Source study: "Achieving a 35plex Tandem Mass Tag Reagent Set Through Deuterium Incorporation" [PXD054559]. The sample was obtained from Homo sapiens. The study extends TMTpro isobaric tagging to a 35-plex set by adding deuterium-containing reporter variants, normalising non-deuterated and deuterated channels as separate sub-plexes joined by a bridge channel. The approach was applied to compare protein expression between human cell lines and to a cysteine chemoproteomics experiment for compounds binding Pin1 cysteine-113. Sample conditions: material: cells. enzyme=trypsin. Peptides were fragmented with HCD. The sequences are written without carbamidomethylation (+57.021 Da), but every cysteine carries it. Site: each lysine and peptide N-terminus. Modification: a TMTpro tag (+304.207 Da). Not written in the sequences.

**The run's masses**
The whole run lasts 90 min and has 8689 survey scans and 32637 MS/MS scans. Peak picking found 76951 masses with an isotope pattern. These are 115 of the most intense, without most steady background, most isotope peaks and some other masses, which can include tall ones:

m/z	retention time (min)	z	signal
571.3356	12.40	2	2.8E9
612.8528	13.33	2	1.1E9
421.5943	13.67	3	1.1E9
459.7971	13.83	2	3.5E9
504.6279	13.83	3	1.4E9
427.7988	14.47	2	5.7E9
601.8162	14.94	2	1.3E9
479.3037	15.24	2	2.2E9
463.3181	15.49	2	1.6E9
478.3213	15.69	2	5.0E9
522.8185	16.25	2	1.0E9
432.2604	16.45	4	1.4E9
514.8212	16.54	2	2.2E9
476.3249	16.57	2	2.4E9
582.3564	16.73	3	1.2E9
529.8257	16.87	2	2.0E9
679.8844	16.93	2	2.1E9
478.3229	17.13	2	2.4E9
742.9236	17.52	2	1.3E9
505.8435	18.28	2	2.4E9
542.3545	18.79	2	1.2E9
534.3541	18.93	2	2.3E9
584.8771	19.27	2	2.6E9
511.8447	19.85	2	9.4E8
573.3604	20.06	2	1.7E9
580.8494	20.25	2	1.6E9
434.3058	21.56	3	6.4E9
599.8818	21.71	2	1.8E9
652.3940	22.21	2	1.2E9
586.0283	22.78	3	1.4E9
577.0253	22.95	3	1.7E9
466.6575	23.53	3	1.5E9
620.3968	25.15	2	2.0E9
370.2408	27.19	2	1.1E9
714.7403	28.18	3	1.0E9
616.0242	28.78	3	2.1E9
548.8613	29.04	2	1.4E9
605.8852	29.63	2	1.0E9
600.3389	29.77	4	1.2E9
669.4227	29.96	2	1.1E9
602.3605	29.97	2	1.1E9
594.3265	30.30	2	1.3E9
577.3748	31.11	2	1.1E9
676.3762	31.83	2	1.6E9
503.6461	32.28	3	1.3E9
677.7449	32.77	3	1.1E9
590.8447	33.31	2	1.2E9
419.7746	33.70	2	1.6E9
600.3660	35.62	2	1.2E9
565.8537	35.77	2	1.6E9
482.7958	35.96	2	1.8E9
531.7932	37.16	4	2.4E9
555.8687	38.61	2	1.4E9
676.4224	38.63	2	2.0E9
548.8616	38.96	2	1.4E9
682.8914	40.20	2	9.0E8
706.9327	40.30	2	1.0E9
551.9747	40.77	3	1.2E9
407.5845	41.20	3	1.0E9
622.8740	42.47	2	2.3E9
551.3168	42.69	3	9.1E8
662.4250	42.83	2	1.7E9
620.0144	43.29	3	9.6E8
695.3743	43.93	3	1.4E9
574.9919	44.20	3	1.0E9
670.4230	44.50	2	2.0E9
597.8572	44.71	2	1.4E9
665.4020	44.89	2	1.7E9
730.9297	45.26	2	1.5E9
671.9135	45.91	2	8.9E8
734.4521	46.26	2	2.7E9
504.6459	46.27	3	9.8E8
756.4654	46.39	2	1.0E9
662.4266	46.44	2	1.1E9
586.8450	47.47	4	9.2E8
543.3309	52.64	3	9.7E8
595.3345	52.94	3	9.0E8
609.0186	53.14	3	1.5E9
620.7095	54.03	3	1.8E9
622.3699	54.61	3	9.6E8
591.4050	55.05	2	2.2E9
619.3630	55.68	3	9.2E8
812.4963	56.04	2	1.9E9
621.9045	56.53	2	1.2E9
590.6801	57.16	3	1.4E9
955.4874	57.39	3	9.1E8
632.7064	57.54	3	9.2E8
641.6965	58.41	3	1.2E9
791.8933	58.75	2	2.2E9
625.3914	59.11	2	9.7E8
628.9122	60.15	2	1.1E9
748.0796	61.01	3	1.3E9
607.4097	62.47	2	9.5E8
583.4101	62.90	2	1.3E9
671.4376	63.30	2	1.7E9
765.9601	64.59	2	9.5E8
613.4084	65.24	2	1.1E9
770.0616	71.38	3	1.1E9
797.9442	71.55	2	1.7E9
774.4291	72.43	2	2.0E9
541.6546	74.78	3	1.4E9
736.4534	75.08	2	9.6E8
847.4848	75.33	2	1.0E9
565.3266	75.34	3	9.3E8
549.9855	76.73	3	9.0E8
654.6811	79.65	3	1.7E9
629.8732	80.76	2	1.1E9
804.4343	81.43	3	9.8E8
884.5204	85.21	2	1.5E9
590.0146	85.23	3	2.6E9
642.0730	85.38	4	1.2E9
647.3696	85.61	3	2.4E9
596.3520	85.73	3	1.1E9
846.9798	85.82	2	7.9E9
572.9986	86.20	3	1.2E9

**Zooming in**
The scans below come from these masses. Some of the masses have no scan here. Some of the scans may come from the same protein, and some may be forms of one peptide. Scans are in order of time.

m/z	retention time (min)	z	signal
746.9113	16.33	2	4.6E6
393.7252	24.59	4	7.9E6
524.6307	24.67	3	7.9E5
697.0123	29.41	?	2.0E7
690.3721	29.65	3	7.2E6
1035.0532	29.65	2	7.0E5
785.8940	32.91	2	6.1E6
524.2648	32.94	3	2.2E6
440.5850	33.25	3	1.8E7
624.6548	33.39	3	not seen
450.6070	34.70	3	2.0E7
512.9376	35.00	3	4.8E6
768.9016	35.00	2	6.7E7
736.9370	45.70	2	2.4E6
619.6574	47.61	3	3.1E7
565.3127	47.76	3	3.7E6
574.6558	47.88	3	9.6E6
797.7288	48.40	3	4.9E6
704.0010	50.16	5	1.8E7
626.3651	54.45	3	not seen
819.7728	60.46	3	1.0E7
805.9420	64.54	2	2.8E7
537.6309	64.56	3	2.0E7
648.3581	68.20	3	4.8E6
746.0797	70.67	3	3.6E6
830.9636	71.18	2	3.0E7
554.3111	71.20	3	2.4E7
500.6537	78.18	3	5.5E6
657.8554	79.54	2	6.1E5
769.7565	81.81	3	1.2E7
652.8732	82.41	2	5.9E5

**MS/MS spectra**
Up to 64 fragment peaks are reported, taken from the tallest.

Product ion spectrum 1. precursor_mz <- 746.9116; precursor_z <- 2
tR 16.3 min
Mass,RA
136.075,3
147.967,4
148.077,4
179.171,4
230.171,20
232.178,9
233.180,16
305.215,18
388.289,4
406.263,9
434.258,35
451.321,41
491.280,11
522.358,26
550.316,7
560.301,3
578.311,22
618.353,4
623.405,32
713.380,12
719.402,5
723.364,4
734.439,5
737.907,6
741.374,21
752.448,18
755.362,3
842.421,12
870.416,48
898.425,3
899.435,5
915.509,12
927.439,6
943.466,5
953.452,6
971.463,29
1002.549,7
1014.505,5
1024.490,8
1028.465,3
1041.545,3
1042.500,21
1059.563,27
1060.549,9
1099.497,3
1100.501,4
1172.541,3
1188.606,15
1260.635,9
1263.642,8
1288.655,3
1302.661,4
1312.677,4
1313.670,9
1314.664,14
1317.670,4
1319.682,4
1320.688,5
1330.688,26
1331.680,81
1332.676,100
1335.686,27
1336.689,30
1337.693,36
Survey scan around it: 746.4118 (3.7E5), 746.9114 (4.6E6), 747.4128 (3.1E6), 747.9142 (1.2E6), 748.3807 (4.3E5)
Ion assignments:
870.42	b5
451.32	y1
434.26	b1
623.41	y3
971.46	b6
1059.56	y7
522.36	y2
578.31	b3
741.37	b4
1042.50	b7
752.45	y4
305.22	tag ion
915.51	y5
713.38	a4
842.42	a5
491.28	b2
406.26	a1
1024.49	b7-18
1002.55	y6
550.32	a3
953.45	b6-18
737.91	prec-18(2+)
734.44	y4-18
1014.51	a7
943.47	a6
723.36	b4-18
136.08	Imm-Y
560.30	b3-18
1041.55	y7-18
Peptide: EGSYETAK [99%]

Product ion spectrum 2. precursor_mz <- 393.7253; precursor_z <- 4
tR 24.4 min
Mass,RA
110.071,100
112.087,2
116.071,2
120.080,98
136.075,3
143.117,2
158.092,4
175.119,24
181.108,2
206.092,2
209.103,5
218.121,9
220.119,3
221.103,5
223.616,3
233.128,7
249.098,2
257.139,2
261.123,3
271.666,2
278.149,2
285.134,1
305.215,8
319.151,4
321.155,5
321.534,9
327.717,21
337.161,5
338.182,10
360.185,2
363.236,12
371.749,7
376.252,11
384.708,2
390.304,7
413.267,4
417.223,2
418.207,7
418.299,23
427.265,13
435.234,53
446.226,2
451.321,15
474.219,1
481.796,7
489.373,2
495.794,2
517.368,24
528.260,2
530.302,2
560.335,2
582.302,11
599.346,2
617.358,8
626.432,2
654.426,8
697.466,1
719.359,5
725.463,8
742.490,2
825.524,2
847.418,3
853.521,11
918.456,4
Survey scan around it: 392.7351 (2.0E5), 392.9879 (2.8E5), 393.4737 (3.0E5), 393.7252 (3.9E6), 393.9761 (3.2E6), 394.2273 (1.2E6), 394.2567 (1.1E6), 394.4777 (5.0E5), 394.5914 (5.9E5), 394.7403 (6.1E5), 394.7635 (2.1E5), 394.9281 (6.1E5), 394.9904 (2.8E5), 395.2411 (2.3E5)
Ion assignments:
110.07	Imm-H
120.08	Imm-F
435.23	y3
175.12	y1
517.37	b2
418.30	b1
327.72	b3(2+)
427.27	b5(2+)
363.24	b4(2+)
582.30	y4
853.52	b5
338.18	y2
218.12	y3(2+)
654.43	b3
725.46	b4
305.22	tag ion
418.21	y3-17
233.13	internal PY-28
390.30	a1
321.16	y2-17
209.10	internal HA
337.16	internal HAQ
719.36	y5
918.46	y7
158.09	y1-17
261.12	internal PY
847.42	y6
136.08	Imm-Y
181.11	internal HA-28
528.26	y8(2+)
417.22	y3-18
489.37	a2
495.79	b6(2+)
112.09	Imm-R-17
626.43	a3
360.19	y5(2+)
825.52	a5
257.14	internal HF-28
474.22	internal HAQH
285.13	internal HF
697.47	a4
Peptide: LVHAQHFPYR [99%]

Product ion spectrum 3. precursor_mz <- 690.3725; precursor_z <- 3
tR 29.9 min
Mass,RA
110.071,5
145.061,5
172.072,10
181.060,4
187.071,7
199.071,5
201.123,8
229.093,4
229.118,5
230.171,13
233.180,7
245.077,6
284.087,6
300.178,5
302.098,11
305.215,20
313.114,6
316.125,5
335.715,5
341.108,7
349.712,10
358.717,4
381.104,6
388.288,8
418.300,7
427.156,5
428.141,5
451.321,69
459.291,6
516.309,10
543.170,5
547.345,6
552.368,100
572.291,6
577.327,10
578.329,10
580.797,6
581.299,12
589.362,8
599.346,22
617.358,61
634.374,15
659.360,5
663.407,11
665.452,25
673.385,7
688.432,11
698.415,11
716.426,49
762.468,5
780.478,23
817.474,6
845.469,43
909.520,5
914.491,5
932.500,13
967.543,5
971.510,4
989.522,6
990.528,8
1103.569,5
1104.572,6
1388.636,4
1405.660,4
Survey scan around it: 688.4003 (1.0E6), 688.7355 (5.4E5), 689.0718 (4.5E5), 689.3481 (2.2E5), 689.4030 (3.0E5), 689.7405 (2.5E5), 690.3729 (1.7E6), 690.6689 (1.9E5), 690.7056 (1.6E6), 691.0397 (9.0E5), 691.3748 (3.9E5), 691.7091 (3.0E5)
Ion assignments:
552.37	y2
451.32	y1
617.36	b4
716.43	b5
845.47	b6
665.45	y3
780.48	y4
599.35	b4-18
305.22	tag ion
932.50	b7
698.42	b5-18
688.43	a5
302.10	internal GED
516.31	b3
172.07	internal GN
589.36	a4
990.53	b8 13C
201.12	internal TV
187.07	internal GE
817.47	a6
989.52	b8
459.29	b2
284.09	internal GED-18
245.08	internal ED
1104.57	b9 13C
762.47	y4-18
1103.57	b9
229.12	internal VE
316.13	internal SGNG
914.49	b7-18
909.52	y5
145.06	internal SG
971.51	b8-18
229.09	internal GNG
Peptide: PGGTVESGNGEDLTK [99%]

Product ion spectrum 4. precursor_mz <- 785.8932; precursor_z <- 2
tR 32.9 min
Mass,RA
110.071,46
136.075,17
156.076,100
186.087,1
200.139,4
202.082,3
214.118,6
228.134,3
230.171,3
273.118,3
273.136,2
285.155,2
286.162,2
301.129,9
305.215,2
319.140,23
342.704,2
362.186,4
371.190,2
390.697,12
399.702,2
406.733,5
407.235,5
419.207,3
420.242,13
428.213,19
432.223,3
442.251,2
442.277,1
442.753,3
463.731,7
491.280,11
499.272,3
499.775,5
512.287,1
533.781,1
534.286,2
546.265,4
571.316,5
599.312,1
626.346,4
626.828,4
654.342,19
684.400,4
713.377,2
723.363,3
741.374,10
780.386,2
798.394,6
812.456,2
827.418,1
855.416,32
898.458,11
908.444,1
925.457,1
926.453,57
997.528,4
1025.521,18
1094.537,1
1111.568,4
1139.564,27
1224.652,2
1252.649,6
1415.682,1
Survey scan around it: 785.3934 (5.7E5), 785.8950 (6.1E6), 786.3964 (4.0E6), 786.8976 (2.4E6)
Ion assignments:
156.08	y1
926.45	b7
110.07	Imm-H
855.42	b6
1139.56	b9
319.14	y2
654.34	b3
1025.52	b8
136.08	Imm-Y
420.24	b1
898.46	a7
491.28	b2
741.37	b4
301.13	y2-18
798.39	b5
1252.65	b10
214.12	internal VN
200.14	internal NL-28
626.35	a3
1111.57	a9
997.53	a8
546.27	y4
432.22	y3
228.13	internal NL
202.08	internal SGG
723.36	b4-18
273.12	internal SGGA
305.22	tag ion
285.16	internal AVN
1224.65	a10
713.38	a4
780.39	b5-18
186.09	internal GGA
908.44	b7-18
827.42	a6
Peptide: DAYSGGAVNLYH [99%]

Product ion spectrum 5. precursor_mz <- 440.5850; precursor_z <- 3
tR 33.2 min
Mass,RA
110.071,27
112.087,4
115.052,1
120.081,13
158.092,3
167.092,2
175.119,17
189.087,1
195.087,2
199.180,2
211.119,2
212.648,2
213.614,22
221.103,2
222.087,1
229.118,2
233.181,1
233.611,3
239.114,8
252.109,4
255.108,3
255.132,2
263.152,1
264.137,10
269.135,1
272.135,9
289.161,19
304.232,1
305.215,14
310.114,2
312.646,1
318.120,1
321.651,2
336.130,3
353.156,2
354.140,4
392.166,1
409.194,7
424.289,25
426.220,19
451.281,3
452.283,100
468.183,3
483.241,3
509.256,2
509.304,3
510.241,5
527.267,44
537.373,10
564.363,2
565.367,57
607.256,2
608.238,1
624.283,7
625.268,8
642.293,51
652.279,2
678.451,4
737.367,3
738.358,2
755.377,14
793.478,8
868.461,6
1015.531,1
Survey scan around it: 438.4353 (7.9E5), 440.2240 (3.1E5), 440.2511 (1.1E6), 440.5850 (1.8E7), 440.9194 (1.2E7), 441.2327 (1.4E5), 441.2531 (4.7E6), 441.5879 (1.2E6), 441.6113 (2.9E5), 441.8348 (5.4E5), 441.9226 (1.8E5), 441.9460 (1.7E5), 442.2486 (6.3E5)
Ion assignments:
452.28	b1
565.37	b2
642.29	y5
527.27	y4
110.07	Imm-H
424.29	a1
213.61	y3(2+)
289.16	y2
426.22	y3
175.12	y1
305.22	tag ion
755.38	y6
120.08	Imm-F
537.37	a2
264.14	y4(2+)
272.14	y2-17
793.48	b4
625.27	y5-17
239.11	internal TH
624.28	y5-18
409.19	y3-17
868.46	y7
510.24	y4-17
252.11	internal HN
678.45	b3
354.14	internal DTH
112.09	Imm-R-17
737.37	y6-18
336.13	internal DTH-18
158.09	y1-17
468.18	internal DTHN
321.65	y5(2+)
229.12	internal ID
509.26	y4-18
738.36	y6-17
255.13	y4-18(2+)
353.16	internal THN
211.12	internal TH-28
221.10	internal TH-18
312.65	y5-18(2+)
Peptide: FLIDTHNR [99%]

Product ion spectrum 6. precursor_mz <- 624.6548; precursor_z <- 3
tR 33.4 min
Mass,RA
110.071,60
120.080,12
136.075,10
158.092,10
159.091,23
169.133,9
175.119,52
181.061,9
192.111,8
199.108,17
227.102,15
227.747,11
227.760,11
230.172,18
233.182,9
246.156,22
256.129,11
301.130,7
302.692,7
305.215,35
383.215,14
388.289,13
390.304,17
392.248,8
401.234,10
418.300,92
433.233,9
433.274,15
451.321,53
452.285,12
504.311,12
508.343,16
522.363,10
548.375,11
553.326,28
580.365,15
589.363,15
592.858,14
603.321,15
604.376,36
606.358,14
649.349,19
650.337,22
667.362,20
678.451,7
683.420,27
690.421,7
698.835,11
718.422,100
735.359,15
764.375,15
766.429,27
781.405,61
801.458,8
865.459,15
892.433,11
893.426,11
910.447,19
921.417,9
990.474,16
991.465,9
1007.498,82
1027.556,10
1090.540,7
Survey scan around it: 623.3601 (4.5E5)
Ion assignments:
718.42	b3
418.30	b1
1007.50	y9
781.41	y7
110.07	Imm-H
175.12	y1
604.38	b2
305.22	tag ion
553.33	y5
159.09	Imm-W
650.34	y6-17
246.16	y2
667.36	y6
910.45	y8
199.11	internal PE-28
390.30	a1
990.47	y9-17
603.32	prec-64(3+)
764.38	y7-17
227.10	internal PE
865.46	b4
383.22	y3
893.43	y8-17
892.43	y8-18
1027.56	b6-64
158.09	y1-17
192.11	y3(2+)
801.46	b4-64
301.13	internal WN
690.42	a3
1090.54	y10-64
Peptide: LWNM[Oxidation]PENNGLHAR [99%]

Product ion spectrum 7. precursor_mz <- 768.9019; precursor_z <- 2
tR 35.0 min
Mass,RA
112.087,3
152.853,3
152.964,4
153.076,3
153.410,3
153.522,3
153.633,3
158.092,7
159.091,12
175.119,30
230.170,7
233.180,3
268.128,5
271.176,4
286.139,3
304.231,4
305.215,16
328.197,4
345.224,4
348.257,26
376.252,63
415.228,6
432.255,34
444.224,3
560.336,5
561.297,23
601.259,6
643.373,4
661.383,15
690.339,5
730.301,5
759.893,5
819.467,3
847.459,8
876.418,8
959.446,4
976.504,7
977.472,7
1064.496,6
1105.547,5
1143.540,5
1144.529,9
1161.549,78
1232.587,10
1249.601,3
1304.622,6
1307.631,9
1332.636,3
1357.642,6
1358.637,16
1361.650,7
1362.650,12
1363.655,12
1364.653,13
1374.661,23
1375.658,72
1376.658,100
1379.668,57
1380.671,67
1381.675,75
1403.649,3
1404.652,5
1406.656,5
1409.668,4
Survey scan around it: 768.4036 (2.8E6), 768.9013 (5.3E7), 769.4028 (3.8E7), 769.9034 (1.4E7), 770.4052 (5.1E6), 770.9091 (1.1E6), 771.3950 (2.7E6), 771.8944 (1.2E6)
Ion assignments:
1161.55	y10
376.25	b1
432.26	y4
175.12	y1
348.26	a1
561.30	y5
305.22	tag ion
661.38	b4
159.09	Imm-W
1144.53	y10-17
847.46	b5
876.42	y7
158.09	y1-17
976.50	b6
977.47	y8
415.23	y4-17
601.26	internal PSTWE
1064.50	y9
1105.55	b7
1143.54	y10-18
690.34	y6
560.34	b3
730.30	internal PSTWEE
268.13	internal PST-18
759.89	prec-18(2+)
328.20	y3-17
345.22	y3
643.37	b4-18
271.18	y2-17
286.14	internal PST
1249.60	b9
112.09	Imm-R-17
819.47	a5
Peptide: APSTWEESGLR [99%]

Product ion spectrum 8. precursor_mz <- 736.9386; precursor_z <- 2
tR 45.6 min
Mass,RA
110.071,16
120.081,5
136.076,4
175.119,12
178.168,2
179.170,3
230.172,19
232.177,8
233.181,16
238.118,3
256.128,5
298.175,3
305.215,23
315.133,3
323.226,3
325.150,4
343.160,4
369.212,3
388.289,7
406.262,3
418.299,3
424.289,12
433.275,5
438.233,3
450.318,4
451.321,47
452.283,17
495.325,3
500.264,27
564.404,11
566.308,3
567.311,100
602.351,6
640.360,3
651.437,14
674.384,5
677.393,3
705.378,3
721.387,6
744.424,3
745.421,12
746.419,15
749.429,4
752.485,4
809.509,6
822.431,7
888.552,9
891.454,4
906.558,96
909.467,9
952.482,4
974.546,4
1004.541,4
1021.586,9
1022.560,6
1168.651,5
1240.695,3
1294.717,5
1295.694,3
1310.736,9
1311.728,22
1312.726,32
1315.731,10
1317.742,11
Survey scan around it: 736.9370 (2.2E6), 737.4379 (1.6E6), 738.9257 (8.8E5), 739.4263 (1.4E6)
Ion assignments:
567.31	b2
906.56	y6
451.32	y1
305.22	tag ion
452.28	b1
651.44	y3
424.29	a1
564.40	y2
909.47	b6
1021.59	y7
888.55	y6-18
822.43	b5
721.39	b4
809.51	y5
120.08	Imm-F
256.13	internal PGT
891.45	b6-18
752.49	y4
343.16	internal PGTS
1004.54	b7-18
238.12	internal PGT-18
Peptide: FDPGTSIK [90%]

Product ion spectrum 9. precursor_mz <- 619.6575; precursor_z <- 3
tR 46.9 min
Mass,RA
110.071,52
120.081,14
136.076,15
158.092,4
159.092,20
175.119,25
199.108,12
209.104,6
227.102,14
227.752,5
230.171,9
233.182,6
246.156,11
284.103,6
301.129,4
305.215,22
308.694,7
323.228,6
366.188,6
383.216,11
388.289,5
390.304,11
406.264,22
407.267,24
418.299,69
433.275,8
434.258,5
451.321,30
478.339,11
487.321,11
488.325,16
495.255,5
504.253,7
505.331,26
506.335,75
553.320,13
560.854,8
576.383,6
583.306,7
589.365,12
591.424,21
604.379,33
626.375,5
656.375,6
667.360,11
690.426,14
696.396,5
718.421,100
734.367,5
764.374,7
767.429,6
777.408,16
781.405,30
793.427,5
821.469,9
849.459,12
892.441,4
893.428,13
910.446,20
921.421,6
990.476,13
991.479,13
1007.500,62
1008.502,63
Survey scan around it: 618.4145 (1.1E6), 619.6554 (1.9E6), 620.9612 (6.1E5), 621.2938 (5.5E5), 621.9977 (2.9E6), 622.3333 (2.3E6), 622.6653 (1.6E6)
Ion assignments:
718.42	b3
418.30	b1
1008.50	y9 13C
1007.50	y9
110.07	Imm-H
604.38	b2
781.41	y7
175.12	y1
305.22	tag ion
910.45	y8
159.09	Imm-W
690.43	a3
227.10	internal PE
991.48	y9-17 13C
553.32	y5
990.48	y9-17
893.43	y8-17
849.46	b4
199.11	internal PE-28
383.22	y3
667.36	y6
246.16	y2
390.30	a1
821.47	a4
764.37	y7-17
504.25	y9(2+)
366.19	y3-17
576.38	a2
209.10	internal HA
892.44	y8-18
301.13	internal WN
158.09	y1-17
Peptide: LWNMPENNGLHAR with an M+1 precursor [99%]

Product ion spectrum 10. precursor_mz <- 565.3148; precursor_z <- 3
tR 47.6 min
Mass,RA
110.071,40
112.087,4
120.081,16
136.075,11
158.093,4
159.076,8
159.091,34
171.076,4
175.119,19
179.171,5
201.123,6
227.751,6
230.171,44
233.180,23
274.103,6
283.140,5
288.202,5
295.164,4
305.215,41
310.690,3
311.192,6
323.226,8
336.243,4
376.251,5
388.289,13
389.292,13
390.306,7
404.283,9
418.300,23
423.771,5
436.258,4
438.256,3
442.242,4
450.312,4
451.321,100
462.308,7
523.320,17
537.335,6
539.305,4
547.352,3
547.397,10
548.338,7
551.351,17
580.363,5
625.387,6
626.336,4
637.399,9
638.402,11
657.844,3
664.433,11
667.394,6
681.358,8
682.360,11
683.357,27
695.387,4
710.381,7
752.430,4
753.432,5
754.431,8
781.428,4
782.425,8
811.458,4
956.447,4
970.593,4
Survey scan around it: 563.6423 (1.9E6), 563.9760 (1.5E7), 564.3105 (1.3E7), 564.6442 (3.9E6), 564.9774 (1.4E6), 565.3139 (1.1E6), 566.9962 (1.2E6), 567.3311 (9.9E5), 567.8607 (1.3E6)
Ion assignments:
451.32	y1
305.22	tag ion
551.35	b2
120.08	Imm-F
664.43	b3
404.28	b1
667.39	y3
580.36	y2
442.24	y5(2+)
Peptide: VFLM[Oxidation]SESEK [99%]

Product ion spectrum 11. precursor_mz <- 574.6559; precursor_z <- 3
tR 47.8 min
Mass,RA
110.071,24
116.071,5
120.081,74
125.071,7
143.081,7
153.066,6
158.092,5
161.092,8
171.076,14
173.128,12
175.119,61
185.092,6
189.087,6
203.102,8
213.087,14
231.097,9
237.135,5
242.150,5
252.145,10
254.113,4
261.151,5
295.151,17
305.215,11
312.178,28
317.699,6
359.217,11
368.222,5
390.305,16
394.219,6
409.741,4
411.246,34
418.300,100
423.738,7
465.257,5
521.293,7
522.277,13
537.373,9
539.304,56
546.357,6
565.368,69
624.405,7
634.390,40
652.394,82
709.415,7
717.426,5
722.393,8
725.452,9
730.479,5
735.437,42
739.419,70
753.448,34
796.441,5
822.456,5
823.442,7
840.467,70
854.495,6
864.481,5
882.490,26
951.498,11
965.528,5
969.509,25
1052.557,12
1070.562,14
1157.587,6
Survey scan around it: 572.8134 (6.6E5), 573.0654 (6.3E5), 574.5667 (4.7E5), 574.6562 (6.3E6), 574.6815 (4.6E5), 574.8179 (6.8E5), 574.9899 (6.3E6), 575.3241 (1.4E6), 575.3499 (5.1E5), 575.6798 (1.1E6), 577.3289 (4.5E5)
Ion assignments:
418.30	b1
652.39	b3
120.08	Imm-F
840.47	y7
739.42	y6
565.37	b2
175.12	y1
539.30	y4
735.44	b4-18
634.39	b3-18
411.25	y3
753.45	b4
312.18	y2
882.49	b5
969.51	y8
110.07	Imm-H
295.15	y2-17
390.31	a1
1070.56	b7
171.08	internal ST-18
213.09	internal TE-18
522.28	y4-17
1052.56	b7-18
305.22	tag ion
951.50	y8-18
231.10	internal TE
537.37	a2
725.45	a4
203.10	internal TE-28
722.39	y6-17
161.09	internal ST-28
823.44	y7-17
521.29	y4-18
624.41	a3
1157.59	y10
394.22	y3-17
854.50	a5
189.09	internal ST
864.48	b5-18
158.09	y1-17
965.53	b6-18
242.15	internal LQ
822.46	y7-18
237.14	internal VH
Peptide: LFSTETSLQVHR [99%]

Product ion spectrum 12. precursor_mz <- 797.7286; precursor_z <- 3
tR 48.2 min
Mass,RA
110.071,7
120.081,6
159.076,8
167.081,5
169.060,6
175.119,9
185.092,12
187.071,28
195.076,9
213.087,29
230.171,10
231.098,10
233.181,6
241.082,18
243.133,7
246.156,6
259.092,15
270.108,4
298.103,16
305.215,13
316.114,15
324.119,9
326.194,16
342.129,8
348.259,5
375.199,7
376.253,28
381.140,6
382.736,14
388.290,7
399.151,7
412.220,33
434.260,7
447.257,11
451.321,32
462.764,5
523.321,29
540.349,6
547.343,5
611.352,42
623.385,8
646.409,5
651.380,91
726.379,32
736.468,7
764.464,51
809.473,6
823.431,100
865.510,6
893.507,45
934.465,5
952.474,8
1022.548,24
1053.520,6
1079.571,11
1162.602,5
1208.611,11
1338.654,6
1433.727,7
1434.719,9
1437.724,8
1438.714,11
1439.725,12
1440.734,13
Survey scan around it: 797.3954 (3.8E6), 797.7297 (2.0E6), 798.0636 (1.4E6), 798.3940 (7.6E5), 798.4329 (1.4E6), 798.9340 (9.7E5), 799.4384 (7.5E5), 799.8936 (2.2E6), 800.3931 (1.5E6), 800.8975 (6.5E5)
Ion assignments:
823.43	y4
651.38	b3
764.46	b4
893.51	b5
611.35	y2
412.22	y4(2+)
726.38	y3
451.32	y1
213.09	internal PD
523.32	b2
376.25	b1
187.07	internal EG
1022.55	b6
241.08	internal EE-18
298.10	internal EEG-18
259.09	internal EE
316.11	internal EEG
1440.73	b10 13C2
305.22	tag ion
1439.73	b10 13C
185.09	internal PD-28
1438.71	b10
1208.61	b8
1079.57	b7
231.10	internal ET
324.12	internal EPD-18
623.39	a3
159.08	internal EG-28
952.47	y5
342.13	internal EPD
243.13	internal LE
736.47	a4
865.51	a5
120.08	Imm-F
169.06	internal EG-18
1053.52	y6
348.26	a1
934.47	y5-18
Peptide: AFQLEEGEETEPDCK with an M+1 precursor [99%]

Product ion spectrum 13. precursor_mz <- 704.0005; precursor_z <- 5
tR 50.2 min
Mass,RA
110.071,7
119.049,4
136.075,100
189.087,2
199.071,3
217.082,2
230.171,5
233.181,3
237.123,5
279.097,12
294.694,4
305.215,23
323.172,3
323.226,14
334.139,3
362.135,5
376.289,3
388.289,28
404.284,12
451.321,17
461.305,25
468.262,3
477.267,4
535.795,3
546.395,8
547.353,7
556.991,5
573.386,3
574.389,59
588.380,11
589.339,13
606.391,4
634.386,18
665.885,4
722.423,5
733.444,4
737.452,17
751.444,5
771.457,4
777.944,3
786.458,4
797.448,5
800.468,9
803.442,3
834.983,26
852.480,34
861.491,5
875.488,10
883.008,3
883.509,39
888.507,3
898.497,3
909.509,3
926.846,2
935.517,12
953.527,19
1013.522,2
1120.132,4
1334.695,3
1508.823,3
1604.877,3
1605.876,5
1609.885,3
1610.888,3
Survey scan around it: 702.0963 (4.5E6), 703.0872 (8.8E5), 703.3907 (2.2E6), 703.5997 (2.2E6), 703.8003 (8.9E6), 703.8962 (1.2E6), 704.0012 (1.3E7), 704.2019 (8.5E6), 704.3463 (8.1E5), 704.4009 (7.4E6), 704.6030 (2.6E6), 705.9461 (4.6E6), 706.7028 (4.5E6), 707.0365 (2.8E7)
Ion assignments: no assignments
Peptide: none found

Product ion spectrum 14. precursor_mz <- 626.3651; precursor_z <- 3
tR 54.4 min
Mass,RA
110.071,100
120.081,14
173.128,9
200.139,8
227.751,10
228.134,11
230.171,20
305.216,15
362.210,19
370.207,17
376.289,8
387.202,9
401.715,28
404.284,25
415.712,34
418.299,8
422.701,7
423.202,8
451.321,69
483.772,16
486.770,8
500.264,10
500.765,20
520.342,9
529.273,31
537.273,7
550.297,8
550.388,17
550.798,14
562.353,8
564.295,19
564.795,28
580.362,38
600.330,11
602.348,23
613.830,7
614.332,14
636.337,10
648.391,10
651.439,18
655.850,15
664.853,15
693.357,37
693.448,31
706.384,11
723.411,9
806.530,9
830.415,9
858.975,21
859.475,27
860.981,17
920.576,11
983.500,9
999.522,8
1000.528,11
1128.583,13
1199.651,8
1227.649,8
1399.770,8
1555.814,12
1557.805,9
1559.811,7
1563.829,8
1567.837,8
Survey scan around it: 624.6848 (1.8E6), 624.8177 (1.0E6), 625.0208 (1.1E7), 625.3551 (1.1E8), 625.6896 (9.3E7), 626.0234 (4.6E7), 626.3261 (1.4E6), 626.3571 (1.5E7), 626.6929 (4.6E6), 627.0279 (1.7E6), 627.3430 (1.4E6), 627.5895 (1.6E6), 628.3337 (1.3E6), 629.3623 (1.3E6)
Ion assignments:
451.32	y1
564.30	b6(2+)
362.21	b3(2+)
651.44	y3
550.39	y2
305.22	tag ion
655.85	b8-17(2+)
120.08	Imm-F
706.38	b3-17
500.26	b5(2+)
723.41	b3
999.52	b5
613.83	b7(2+)
Peptide: RFDFEQVTVK [99%]

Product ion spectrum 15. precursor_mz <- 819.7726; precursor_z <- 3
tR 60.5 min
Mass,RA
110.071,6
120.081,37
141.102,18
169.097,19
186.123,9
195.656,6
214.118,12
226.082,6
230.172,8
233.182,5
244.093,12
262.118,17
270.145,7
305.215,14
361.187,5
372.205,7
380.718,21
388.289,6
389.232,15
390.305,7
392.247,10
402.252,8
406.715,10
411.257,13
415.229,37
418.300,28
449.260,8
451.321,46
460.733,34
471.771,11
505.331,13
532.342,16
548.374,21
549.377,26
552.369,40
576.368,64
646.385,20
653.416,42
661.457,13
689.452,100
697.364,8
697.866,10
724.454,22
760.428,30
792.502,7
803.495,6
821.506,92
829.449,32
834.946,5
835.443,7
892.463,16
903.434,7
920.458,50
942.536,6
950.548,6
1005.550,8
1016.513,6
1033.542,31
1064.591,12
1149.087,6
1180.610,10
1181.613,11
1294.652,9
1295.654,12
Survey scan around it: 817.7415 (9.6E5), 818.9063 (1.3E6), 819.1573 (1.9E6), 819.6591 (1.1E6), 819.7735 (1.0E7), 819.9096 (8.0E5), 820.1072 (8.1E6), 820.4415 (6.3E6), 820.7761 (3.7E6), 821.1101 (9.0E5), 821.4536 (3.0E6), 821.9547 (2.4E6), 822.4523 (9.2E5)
Ion assignments:
821.51	y5
920.46	b5
451.32	y1
653.42	y3
552.37	y2
120.08	Imm-F
1033.54	b6
760.43	b4
418.30	b1
724.45	y4
646.39	b3
169.10	internal PA
141.10	internal PA-28
262.12	internal FN
532.34	b2
892.46	a5
305.22	tag ion
411.26	y5(2+)
244.09	internal NE
214.12	internal NV
1064.59	y7
1295.65	b8 13C
1181.61	b7 13C
1180.61	b7
186.12	internal NV-28
1294.65	b8
1005.55	a6
402.25	y5-18(2+)
390.31	a1
270.15	internal PAT
903.43	b5-17
803.50	y5-18
226.08	internal NE-18
1016.51	b6-17
950.55	y6
361.19	internal FNV
Peptide: INNNCIFNVNEPATTK [99%]

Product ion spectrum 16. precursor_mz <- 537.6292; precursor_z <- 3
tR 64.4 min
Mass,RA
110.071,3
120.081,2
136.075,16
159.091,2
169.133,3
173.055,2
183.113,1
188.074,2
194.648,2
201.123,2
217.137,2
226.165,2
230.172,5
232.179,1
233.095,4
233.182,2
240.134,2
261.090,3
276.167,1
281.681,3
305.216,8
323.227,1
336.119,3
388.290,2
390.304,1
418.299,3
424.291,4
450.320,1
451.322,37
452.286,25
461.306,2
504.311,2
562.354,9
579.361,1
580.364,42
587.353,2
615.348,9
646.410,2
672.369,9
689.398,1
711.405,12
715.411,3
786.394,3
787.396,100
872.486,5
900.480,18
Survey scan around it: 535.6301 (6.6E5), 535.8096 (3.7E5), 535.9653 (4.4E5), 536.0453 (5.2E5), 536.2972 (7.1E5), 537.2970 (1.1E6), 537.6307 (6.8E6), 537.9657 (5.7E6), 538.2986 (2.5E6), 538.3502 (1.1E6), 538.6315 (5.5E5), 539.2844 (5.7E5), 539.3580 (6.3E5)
Ion assignments:
787.40	b4
580.36	y2
451.32	y1
452.29	b1
900.48	b5
136.08	Imm-Y
711.41	y3
615.35	b2
562.35	y2-18
672.37	b3
305.22	tag ion
872.49	a5
424.29	a1
233.10	internal ME-28
281.68	y2-18(2+)
336.12	internal YGD
261.09	internal ME
173.06	internal GD
120.08	Imm-F
226.17	y1(2+)
587.35	a2
Peptide: FYGDLMEK [99%]

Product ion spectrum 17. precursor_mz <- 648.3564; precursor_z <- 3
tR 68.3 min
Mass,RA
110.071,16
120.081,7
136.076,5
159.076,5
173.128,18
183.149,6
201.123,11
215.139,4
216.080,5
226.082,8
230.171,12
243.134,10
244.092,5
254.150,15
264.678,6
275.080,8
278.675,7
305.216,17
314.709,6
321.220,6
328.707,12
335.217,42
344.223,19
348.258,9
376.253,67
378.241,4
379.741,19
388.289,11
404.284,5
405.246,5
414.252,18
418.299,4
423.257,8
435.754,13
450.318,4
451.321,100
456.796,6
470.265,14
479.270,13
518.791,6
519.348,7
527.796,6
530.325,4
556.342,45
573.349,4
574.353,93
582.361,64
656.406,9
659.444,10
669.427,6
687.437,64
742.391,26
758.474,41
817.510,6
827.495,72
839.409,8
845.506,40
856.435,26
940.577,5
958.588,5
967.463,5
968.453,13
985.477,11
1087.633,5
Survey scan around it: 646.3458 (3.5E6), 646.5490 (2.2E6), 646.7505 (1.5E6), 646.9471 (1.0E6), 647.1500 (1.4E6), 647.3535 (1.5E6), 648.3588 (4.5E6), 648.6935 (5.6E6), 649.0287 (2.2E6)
Ion assignments:
451.32	y1
574.35	b3
827.50	b6-18
376.25	b1
582.36	y2
687.44	b4
556.34	b3-18
758.47	b5
845.51	b6
742.39	y3
856.44	y4
173.13	internal SL-28
305.22	tag ion
470.27	internal PTLAS
968.45	y5-17
985.48	y5
201.12	internal SL
659.44	a4
243.13	internal LE
348.26	a1
839.41	y4-17
226.08	internal EN-18
275.08	internal NC
669.43	b4-18
817.51	a6
159.08	internal AS
940.58	b7-18
1087.63	b8
958.59	b7
244.09	internal EN
967.46	y5-18
215.14	internal TL
Peptide: APTLASLENCMK [99%]

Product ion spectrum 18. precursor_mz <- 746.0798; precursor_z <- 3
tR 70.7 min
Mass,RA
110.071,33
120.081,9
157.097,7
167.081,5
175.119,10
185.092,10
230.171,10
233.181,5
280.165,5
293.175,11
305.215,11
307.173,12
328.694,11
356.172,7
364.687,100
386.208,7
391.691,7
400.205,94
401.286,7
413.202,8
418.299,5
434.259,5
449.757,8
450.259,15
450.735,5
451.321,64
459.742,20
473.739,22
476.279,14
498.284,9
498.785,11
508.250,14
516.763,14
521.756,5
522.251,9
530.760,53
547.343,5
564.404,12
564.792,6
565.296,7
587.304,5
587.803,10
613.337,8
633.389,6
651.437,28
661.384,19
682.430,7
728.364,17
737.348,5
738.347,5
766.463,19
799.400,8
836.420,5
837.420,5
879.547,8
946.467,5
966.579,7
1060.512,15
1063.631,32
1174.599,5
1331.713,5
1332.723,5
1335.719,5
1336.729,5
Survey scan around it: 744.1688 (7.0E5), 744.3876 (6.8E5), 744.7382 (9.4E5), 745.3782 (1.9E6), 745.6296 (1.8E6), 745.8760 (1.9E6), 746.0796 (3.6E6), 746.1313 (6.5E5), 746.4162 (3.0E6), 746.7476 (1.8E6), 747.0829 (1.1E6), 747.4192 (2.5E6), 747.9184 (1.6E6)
Ion assignments:
364.69	b4(2+)
400.21	b5(2+)
451.32	y1
530.76	b7(2+)
110.07	Imm-H
1063.63	y7
651.44	y3
473.74	b6(2+)
766.46	y4
728.36	b4
1060.51	b7
476.28	b2
564.40	y2
307.17	b3(2+)
305.22	tag ion
185.09	internal PS
120.08	Imm-F
522.25	b7-17(2+)
879.55	y5
413.20	internal PSLD
613.34	b3
799.40	b5
966.58	y6
391.69	b5-17(2+)
356.17	b4-17(2+)
157.10	internal PS-28
521.76	b7-18(2+)
587.30	b8(2+)
946.47	b6
167.08	internal PS-18
Peptide: GNHDAFNIPSLDSIK [99%]

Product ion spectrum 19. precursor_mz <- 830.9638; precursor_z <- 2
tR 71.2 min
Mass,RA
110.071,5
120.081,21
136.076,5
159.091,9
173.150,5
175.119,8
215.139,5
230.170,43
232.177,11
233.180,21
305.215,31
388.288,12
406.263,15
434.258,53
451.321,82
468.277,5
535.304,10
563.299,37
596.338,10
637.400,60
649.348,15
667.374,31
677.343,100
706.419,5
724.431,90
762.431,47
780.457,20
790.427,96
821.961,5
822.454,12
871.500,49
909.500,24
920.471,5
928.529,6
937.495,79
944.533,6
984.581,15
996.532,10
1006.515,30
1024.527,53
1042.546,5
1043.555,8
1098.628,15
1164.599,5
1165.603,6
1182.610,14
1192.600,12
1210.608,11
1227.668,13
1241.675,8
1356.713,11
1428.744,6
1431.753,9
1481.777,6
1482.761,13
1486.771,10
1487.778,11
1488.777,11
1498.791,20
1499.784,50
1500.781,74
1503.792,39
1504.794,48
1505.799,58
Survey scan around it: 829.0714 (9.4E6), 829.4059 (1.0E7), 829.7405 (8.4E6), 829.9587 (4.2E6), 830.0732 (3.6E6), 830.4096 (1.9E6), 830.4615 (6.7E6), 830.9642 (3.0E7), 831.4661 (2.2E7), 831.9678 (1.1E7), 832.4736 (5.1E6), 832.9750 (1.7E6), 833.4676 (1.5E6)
Ion assignments:
677.34	b3
790.43	b4
724.43	y3
451.32	y1
937.50	b5
637.40	y2
1024.53	b6
434.26	b1
871.50	y4
762.43	a4
563.30	b2
305.22	tag ion
1006.52	b6-18
909.50	a5
120.08	Imm-F
649.35	a3
1098.63	y6
406.26	a1
984.58	y5
1182.61	a7
1227.67	y7
1192.60	b7-18
822.45	prec-17(2+)
1210.61	b7
996.53	a6
535.30	a2
159.09	Imm-W
821.96	prec-18(2+)
920.47	b5-17
706.42	y3-18
Peptide: EENLFSWK [99%]

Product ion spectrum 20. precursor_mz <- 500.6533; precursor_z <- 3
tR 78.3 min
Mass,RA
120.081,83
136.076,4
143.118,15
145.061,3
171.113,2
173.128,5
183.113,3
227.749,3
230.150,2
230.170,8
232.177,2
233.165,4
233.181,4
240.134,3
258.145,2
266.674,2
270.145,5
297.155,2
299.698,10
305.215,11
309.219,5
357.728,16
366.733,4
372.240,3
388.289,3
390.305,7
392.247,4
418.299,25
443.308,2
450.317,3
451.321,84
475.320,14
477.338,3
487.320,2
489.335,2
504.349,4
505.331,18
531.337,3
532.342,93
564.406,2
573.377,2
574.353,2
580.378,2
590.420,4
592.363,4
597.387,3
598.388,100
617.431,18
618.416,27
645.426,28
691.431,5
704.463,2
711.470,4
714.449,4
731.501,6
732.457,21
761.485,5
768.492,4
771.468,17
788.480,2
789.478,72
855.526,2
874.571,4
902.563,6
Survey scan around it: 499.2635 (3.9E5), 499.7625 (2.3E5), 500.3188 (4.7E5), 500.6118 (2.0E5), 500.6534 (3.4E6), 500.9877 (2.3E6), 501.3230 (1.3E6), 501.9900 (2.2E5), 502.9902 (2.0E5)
Ion assignments:
598.39	y2
532.34	b3
451.32	y1
120.08	Imm-F
789.48	b6
645.43	b4
418.30	b1
732.46	b5
617.43	a4
771.47	b6-18
143.12	internal GI-28
475.32	b2
305.22	tag ion
299.70	y2(2+)
390.31	a1
902.56	b7
761.49	a6
874.57	a7
711.47	y3
768.49	y4
714.45	b5-18
504.35	a3
240.13	internal GIS-18
145.06	internal SG
855.53	y5
258.15	internal GIS
580.38	y2-18
704.46	a5
171.11	internal GI
Peptide: IGGISGIFK [99%]

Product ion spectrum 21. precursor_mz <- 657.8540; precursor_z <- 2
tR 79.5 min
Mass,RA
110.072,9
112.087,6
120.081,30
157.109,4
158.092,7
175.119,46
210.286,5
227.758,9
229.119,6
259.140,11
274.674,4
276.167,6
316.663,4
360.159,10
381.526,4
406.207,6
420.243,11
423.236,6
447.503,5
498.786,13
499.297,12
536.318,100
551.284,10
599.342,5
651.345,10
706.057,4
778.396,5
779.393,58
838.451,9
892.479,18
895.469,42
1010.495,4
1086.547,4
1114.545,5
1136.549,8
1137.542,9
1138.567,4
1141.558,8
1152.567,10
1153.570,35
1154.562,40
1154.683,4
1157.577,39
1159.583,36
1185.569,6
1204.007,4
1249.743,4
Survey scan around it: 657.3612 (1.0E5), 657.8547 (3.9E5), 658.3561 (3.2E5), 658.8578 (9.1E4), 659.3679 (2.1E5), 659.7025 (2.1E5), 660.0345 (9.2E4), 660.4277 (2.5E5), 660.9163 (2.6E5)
Ion assignments:
536.32	y4
779.39	b4
175.12	y1
895.47	y7
120.08	Imm-F
892.48	b5
420.24	b1
259.14	y2-17
651.35	y5
551.28	b2
360.16	internal MLD
158.09	y1-17
276.17	y2
406.21	y3-17
423.24	y3
229.12	internal LD
112.09	Imm-R-17
157.11	y1-18
Peptide: DMLDIFTR [99%]

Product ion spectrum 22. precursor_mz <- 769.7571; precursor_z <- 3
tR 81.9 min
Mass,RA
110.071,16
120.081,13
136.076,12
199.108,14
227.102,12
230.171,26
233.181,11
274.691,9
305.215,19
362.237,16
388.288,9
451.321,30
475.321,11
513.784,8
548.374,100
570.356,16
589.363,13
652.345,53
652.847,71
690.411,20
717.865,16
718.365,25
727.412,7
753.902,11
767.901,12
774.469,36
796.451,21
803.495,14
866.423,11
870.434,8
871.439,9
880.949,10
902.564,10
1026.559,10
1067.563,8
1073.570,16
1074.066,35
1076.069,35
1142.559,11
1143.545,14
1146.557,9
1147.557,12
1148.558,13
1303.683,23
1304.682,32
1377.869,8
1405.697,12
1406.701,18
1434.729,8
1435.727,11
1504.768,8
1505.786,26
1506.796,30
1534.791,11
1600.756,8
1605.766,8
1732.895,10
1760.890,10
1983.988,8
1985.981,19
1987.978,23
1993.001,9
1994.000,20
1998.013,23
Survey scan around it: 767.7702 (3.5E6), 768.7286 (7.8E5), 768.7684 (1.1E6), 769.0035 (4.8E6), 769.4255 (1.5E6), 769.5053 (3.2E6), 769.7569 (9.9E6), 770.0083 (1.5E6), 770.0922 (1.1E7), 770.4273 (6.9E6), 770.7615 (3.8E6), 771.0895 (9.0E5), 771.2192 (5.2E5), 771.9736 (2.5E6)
Ion assignments:
548.37	y2
774.47	y4
1304.68	b9 13C
451.32	y1
1303.68	b9
690.41	b4
305.22	tag ion
1406.70	y9 13C
362.24	b1
803.50	b5
589.36	b3
1405.70	y9
136.08	Imm-Y
475.32	b2
1435.73	b10 13C
902.56	b6
274.69	y2(2+)
1434.73	b10
1504.77	y10
Peptide: GINTLVTYDMVPEPK plus a sodium ion in place of a proton (+21.982 Da), site not determined [90%]

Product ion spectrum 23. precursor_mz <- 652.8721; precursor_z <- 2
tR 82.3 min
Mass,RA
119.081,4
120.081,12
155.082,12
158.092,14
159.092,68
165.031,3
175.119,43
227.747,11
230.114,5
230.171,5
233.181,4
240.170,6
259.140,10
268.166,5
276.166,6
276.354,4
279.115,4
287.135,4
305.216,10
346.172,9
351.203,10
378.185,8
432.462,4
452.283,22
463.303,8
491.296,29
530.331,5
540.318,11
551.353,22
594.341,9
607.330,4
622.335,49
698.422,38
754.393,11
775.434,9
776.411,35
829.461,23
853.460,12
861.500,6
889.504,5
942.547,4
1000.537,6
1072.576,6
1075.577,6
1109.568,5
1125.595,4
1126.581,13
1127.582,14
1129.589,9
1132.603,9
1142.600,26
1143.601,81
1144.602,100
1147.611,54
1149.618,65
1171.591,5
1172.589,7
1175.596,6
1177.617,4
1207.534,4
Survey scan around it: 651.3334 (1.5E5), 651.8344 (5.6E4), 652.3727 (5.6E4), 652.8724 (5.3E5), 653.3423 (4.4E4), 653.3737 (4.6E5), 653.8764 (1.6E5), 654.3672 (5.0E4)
Ion assignments:
175.12	y1
698.42	b3
829.46	b4
551.35	b2
452.28	b1
158.09	y1-17
120.08	Imm-F
853.46	y7
754.39	y6
305.22	tag ion
259.14	y2-17
346.17	y3-17
378.19	internal VFM
276.17	y2
942.55	b5
607.33	y5
Peptide: FVFMLSTR [99%]

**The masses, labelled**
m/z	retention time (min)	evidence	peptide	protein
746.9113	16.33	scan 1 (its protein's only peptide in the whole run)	EGSYETAK	NOTCH1 (rests on one peptide)
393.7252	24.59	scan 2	LVHAQHFPYR	ZNF574
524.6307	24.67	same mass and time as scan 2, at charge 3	LVHAQHFPYR	ZNF574
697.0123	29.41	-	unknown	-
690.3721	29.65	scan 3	PGGTVESGNGEDLTK	DBR1
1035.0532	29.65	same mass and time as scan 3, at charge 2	PGGTVESGNGEDLTK	DBR1
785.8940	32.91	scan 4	DAYSGGAVNLYH	PSMB5
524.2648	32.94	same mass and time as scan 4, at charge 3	DAYSGGAVNLYH	PSMB5
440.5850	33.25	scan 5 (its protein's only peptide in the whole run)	FLIDTHNR	CD109 (rests on one peptide)
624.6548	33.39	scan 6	LWNM[Oxidation]PENNGLHAR	DBR1
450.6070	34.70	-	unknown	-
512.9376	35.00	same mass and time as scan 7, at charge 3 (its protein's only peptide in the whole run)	APSTWEESGLR	MRM3 (rests on one peptide)
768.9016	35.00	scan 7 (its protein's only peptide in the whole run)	APSTWEESGLR	MRM3 (rests on one peptide)
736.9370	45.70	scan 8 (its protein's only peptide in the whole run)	FDPGTSIK	CR2 (rests on one peptide)
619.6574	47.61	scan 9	LWNMPENNGLHAR with an M+1 precursor	DBR1
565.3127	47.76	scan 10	VFLM[Oxidation]SESEK	DDX23
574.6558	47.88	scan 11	LFSTETSLQVHR	ZNF574
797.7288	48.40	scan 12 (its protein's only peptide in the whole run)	AFQLEEGEETEPDCK with an M+1 precursor	COIL (rests on one peptide)
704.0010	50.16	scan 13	unknown	-
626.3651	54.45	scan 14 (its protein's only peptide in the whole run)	RFDFEQVTVK	DGCR8 (rests on one peptide)
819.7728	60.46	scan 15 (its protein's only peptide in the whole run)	INNNCIFNVNEPATTK	GNPAT (rests on one peptide)
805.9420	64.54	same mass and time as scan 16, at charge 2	FYGDLMEK	DDX23
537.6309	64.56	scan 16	FYGDLMEK	DDX23
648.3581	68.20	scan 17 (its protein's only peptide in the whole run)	APTLASLENCMK	SEC63 (rests on one peptide)
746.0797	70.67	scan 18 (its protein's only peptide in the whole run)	GNHDAFNIPSLDSIK	TMEM62 (rests on one peptide)
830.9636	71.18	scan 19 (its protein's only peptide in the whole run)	EENLFSWK	COIL (rests on one peptide)
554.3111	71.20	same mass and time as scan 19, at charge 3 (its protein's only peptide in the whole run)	EENLFSWK	COIL (rests on one peptide)
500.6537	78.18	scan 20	IGGISGIFK	DBR1
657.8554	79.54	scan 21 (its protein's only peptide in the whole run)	DMLDIFTR	SPPL2B (rests on one peptide)
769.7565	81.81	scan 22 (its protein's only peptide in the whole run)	GINTLVTYDMVPEPK with a sodium ion in place of a proton (+21.982 Da); the site is not settled	COX5A (rests on one peptide)
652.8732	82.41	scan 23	FVFMLSTR	SMARCA5

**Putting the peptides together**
- Scans 2 and 11: 2 peptides of Zinc finger protein 574 (ZNF574, Q6ZN55). These scans cover residues 571-580 and 746-757 of its 896 residues.
- Scans 3, 6, 9 and 20: 3 peptides of Lariat debranching enzyme (DBR1, Q9UK59). These scans cover residues 120-128, 302-314 and 493-507 of its 544 residues.
- Scans 10 and 16: 2 peptides of Probable ATP-dependent RNA helicase DDX23 (DDX23, Q9BUQ8). These scans cover residues 319-326 and 643-651 of its 820 residues.
- Scans 12 and 19: 2 peptides of Coilin (COIL, P38432). These scans cover residues 113-127 and 398-405 of its 576 residues.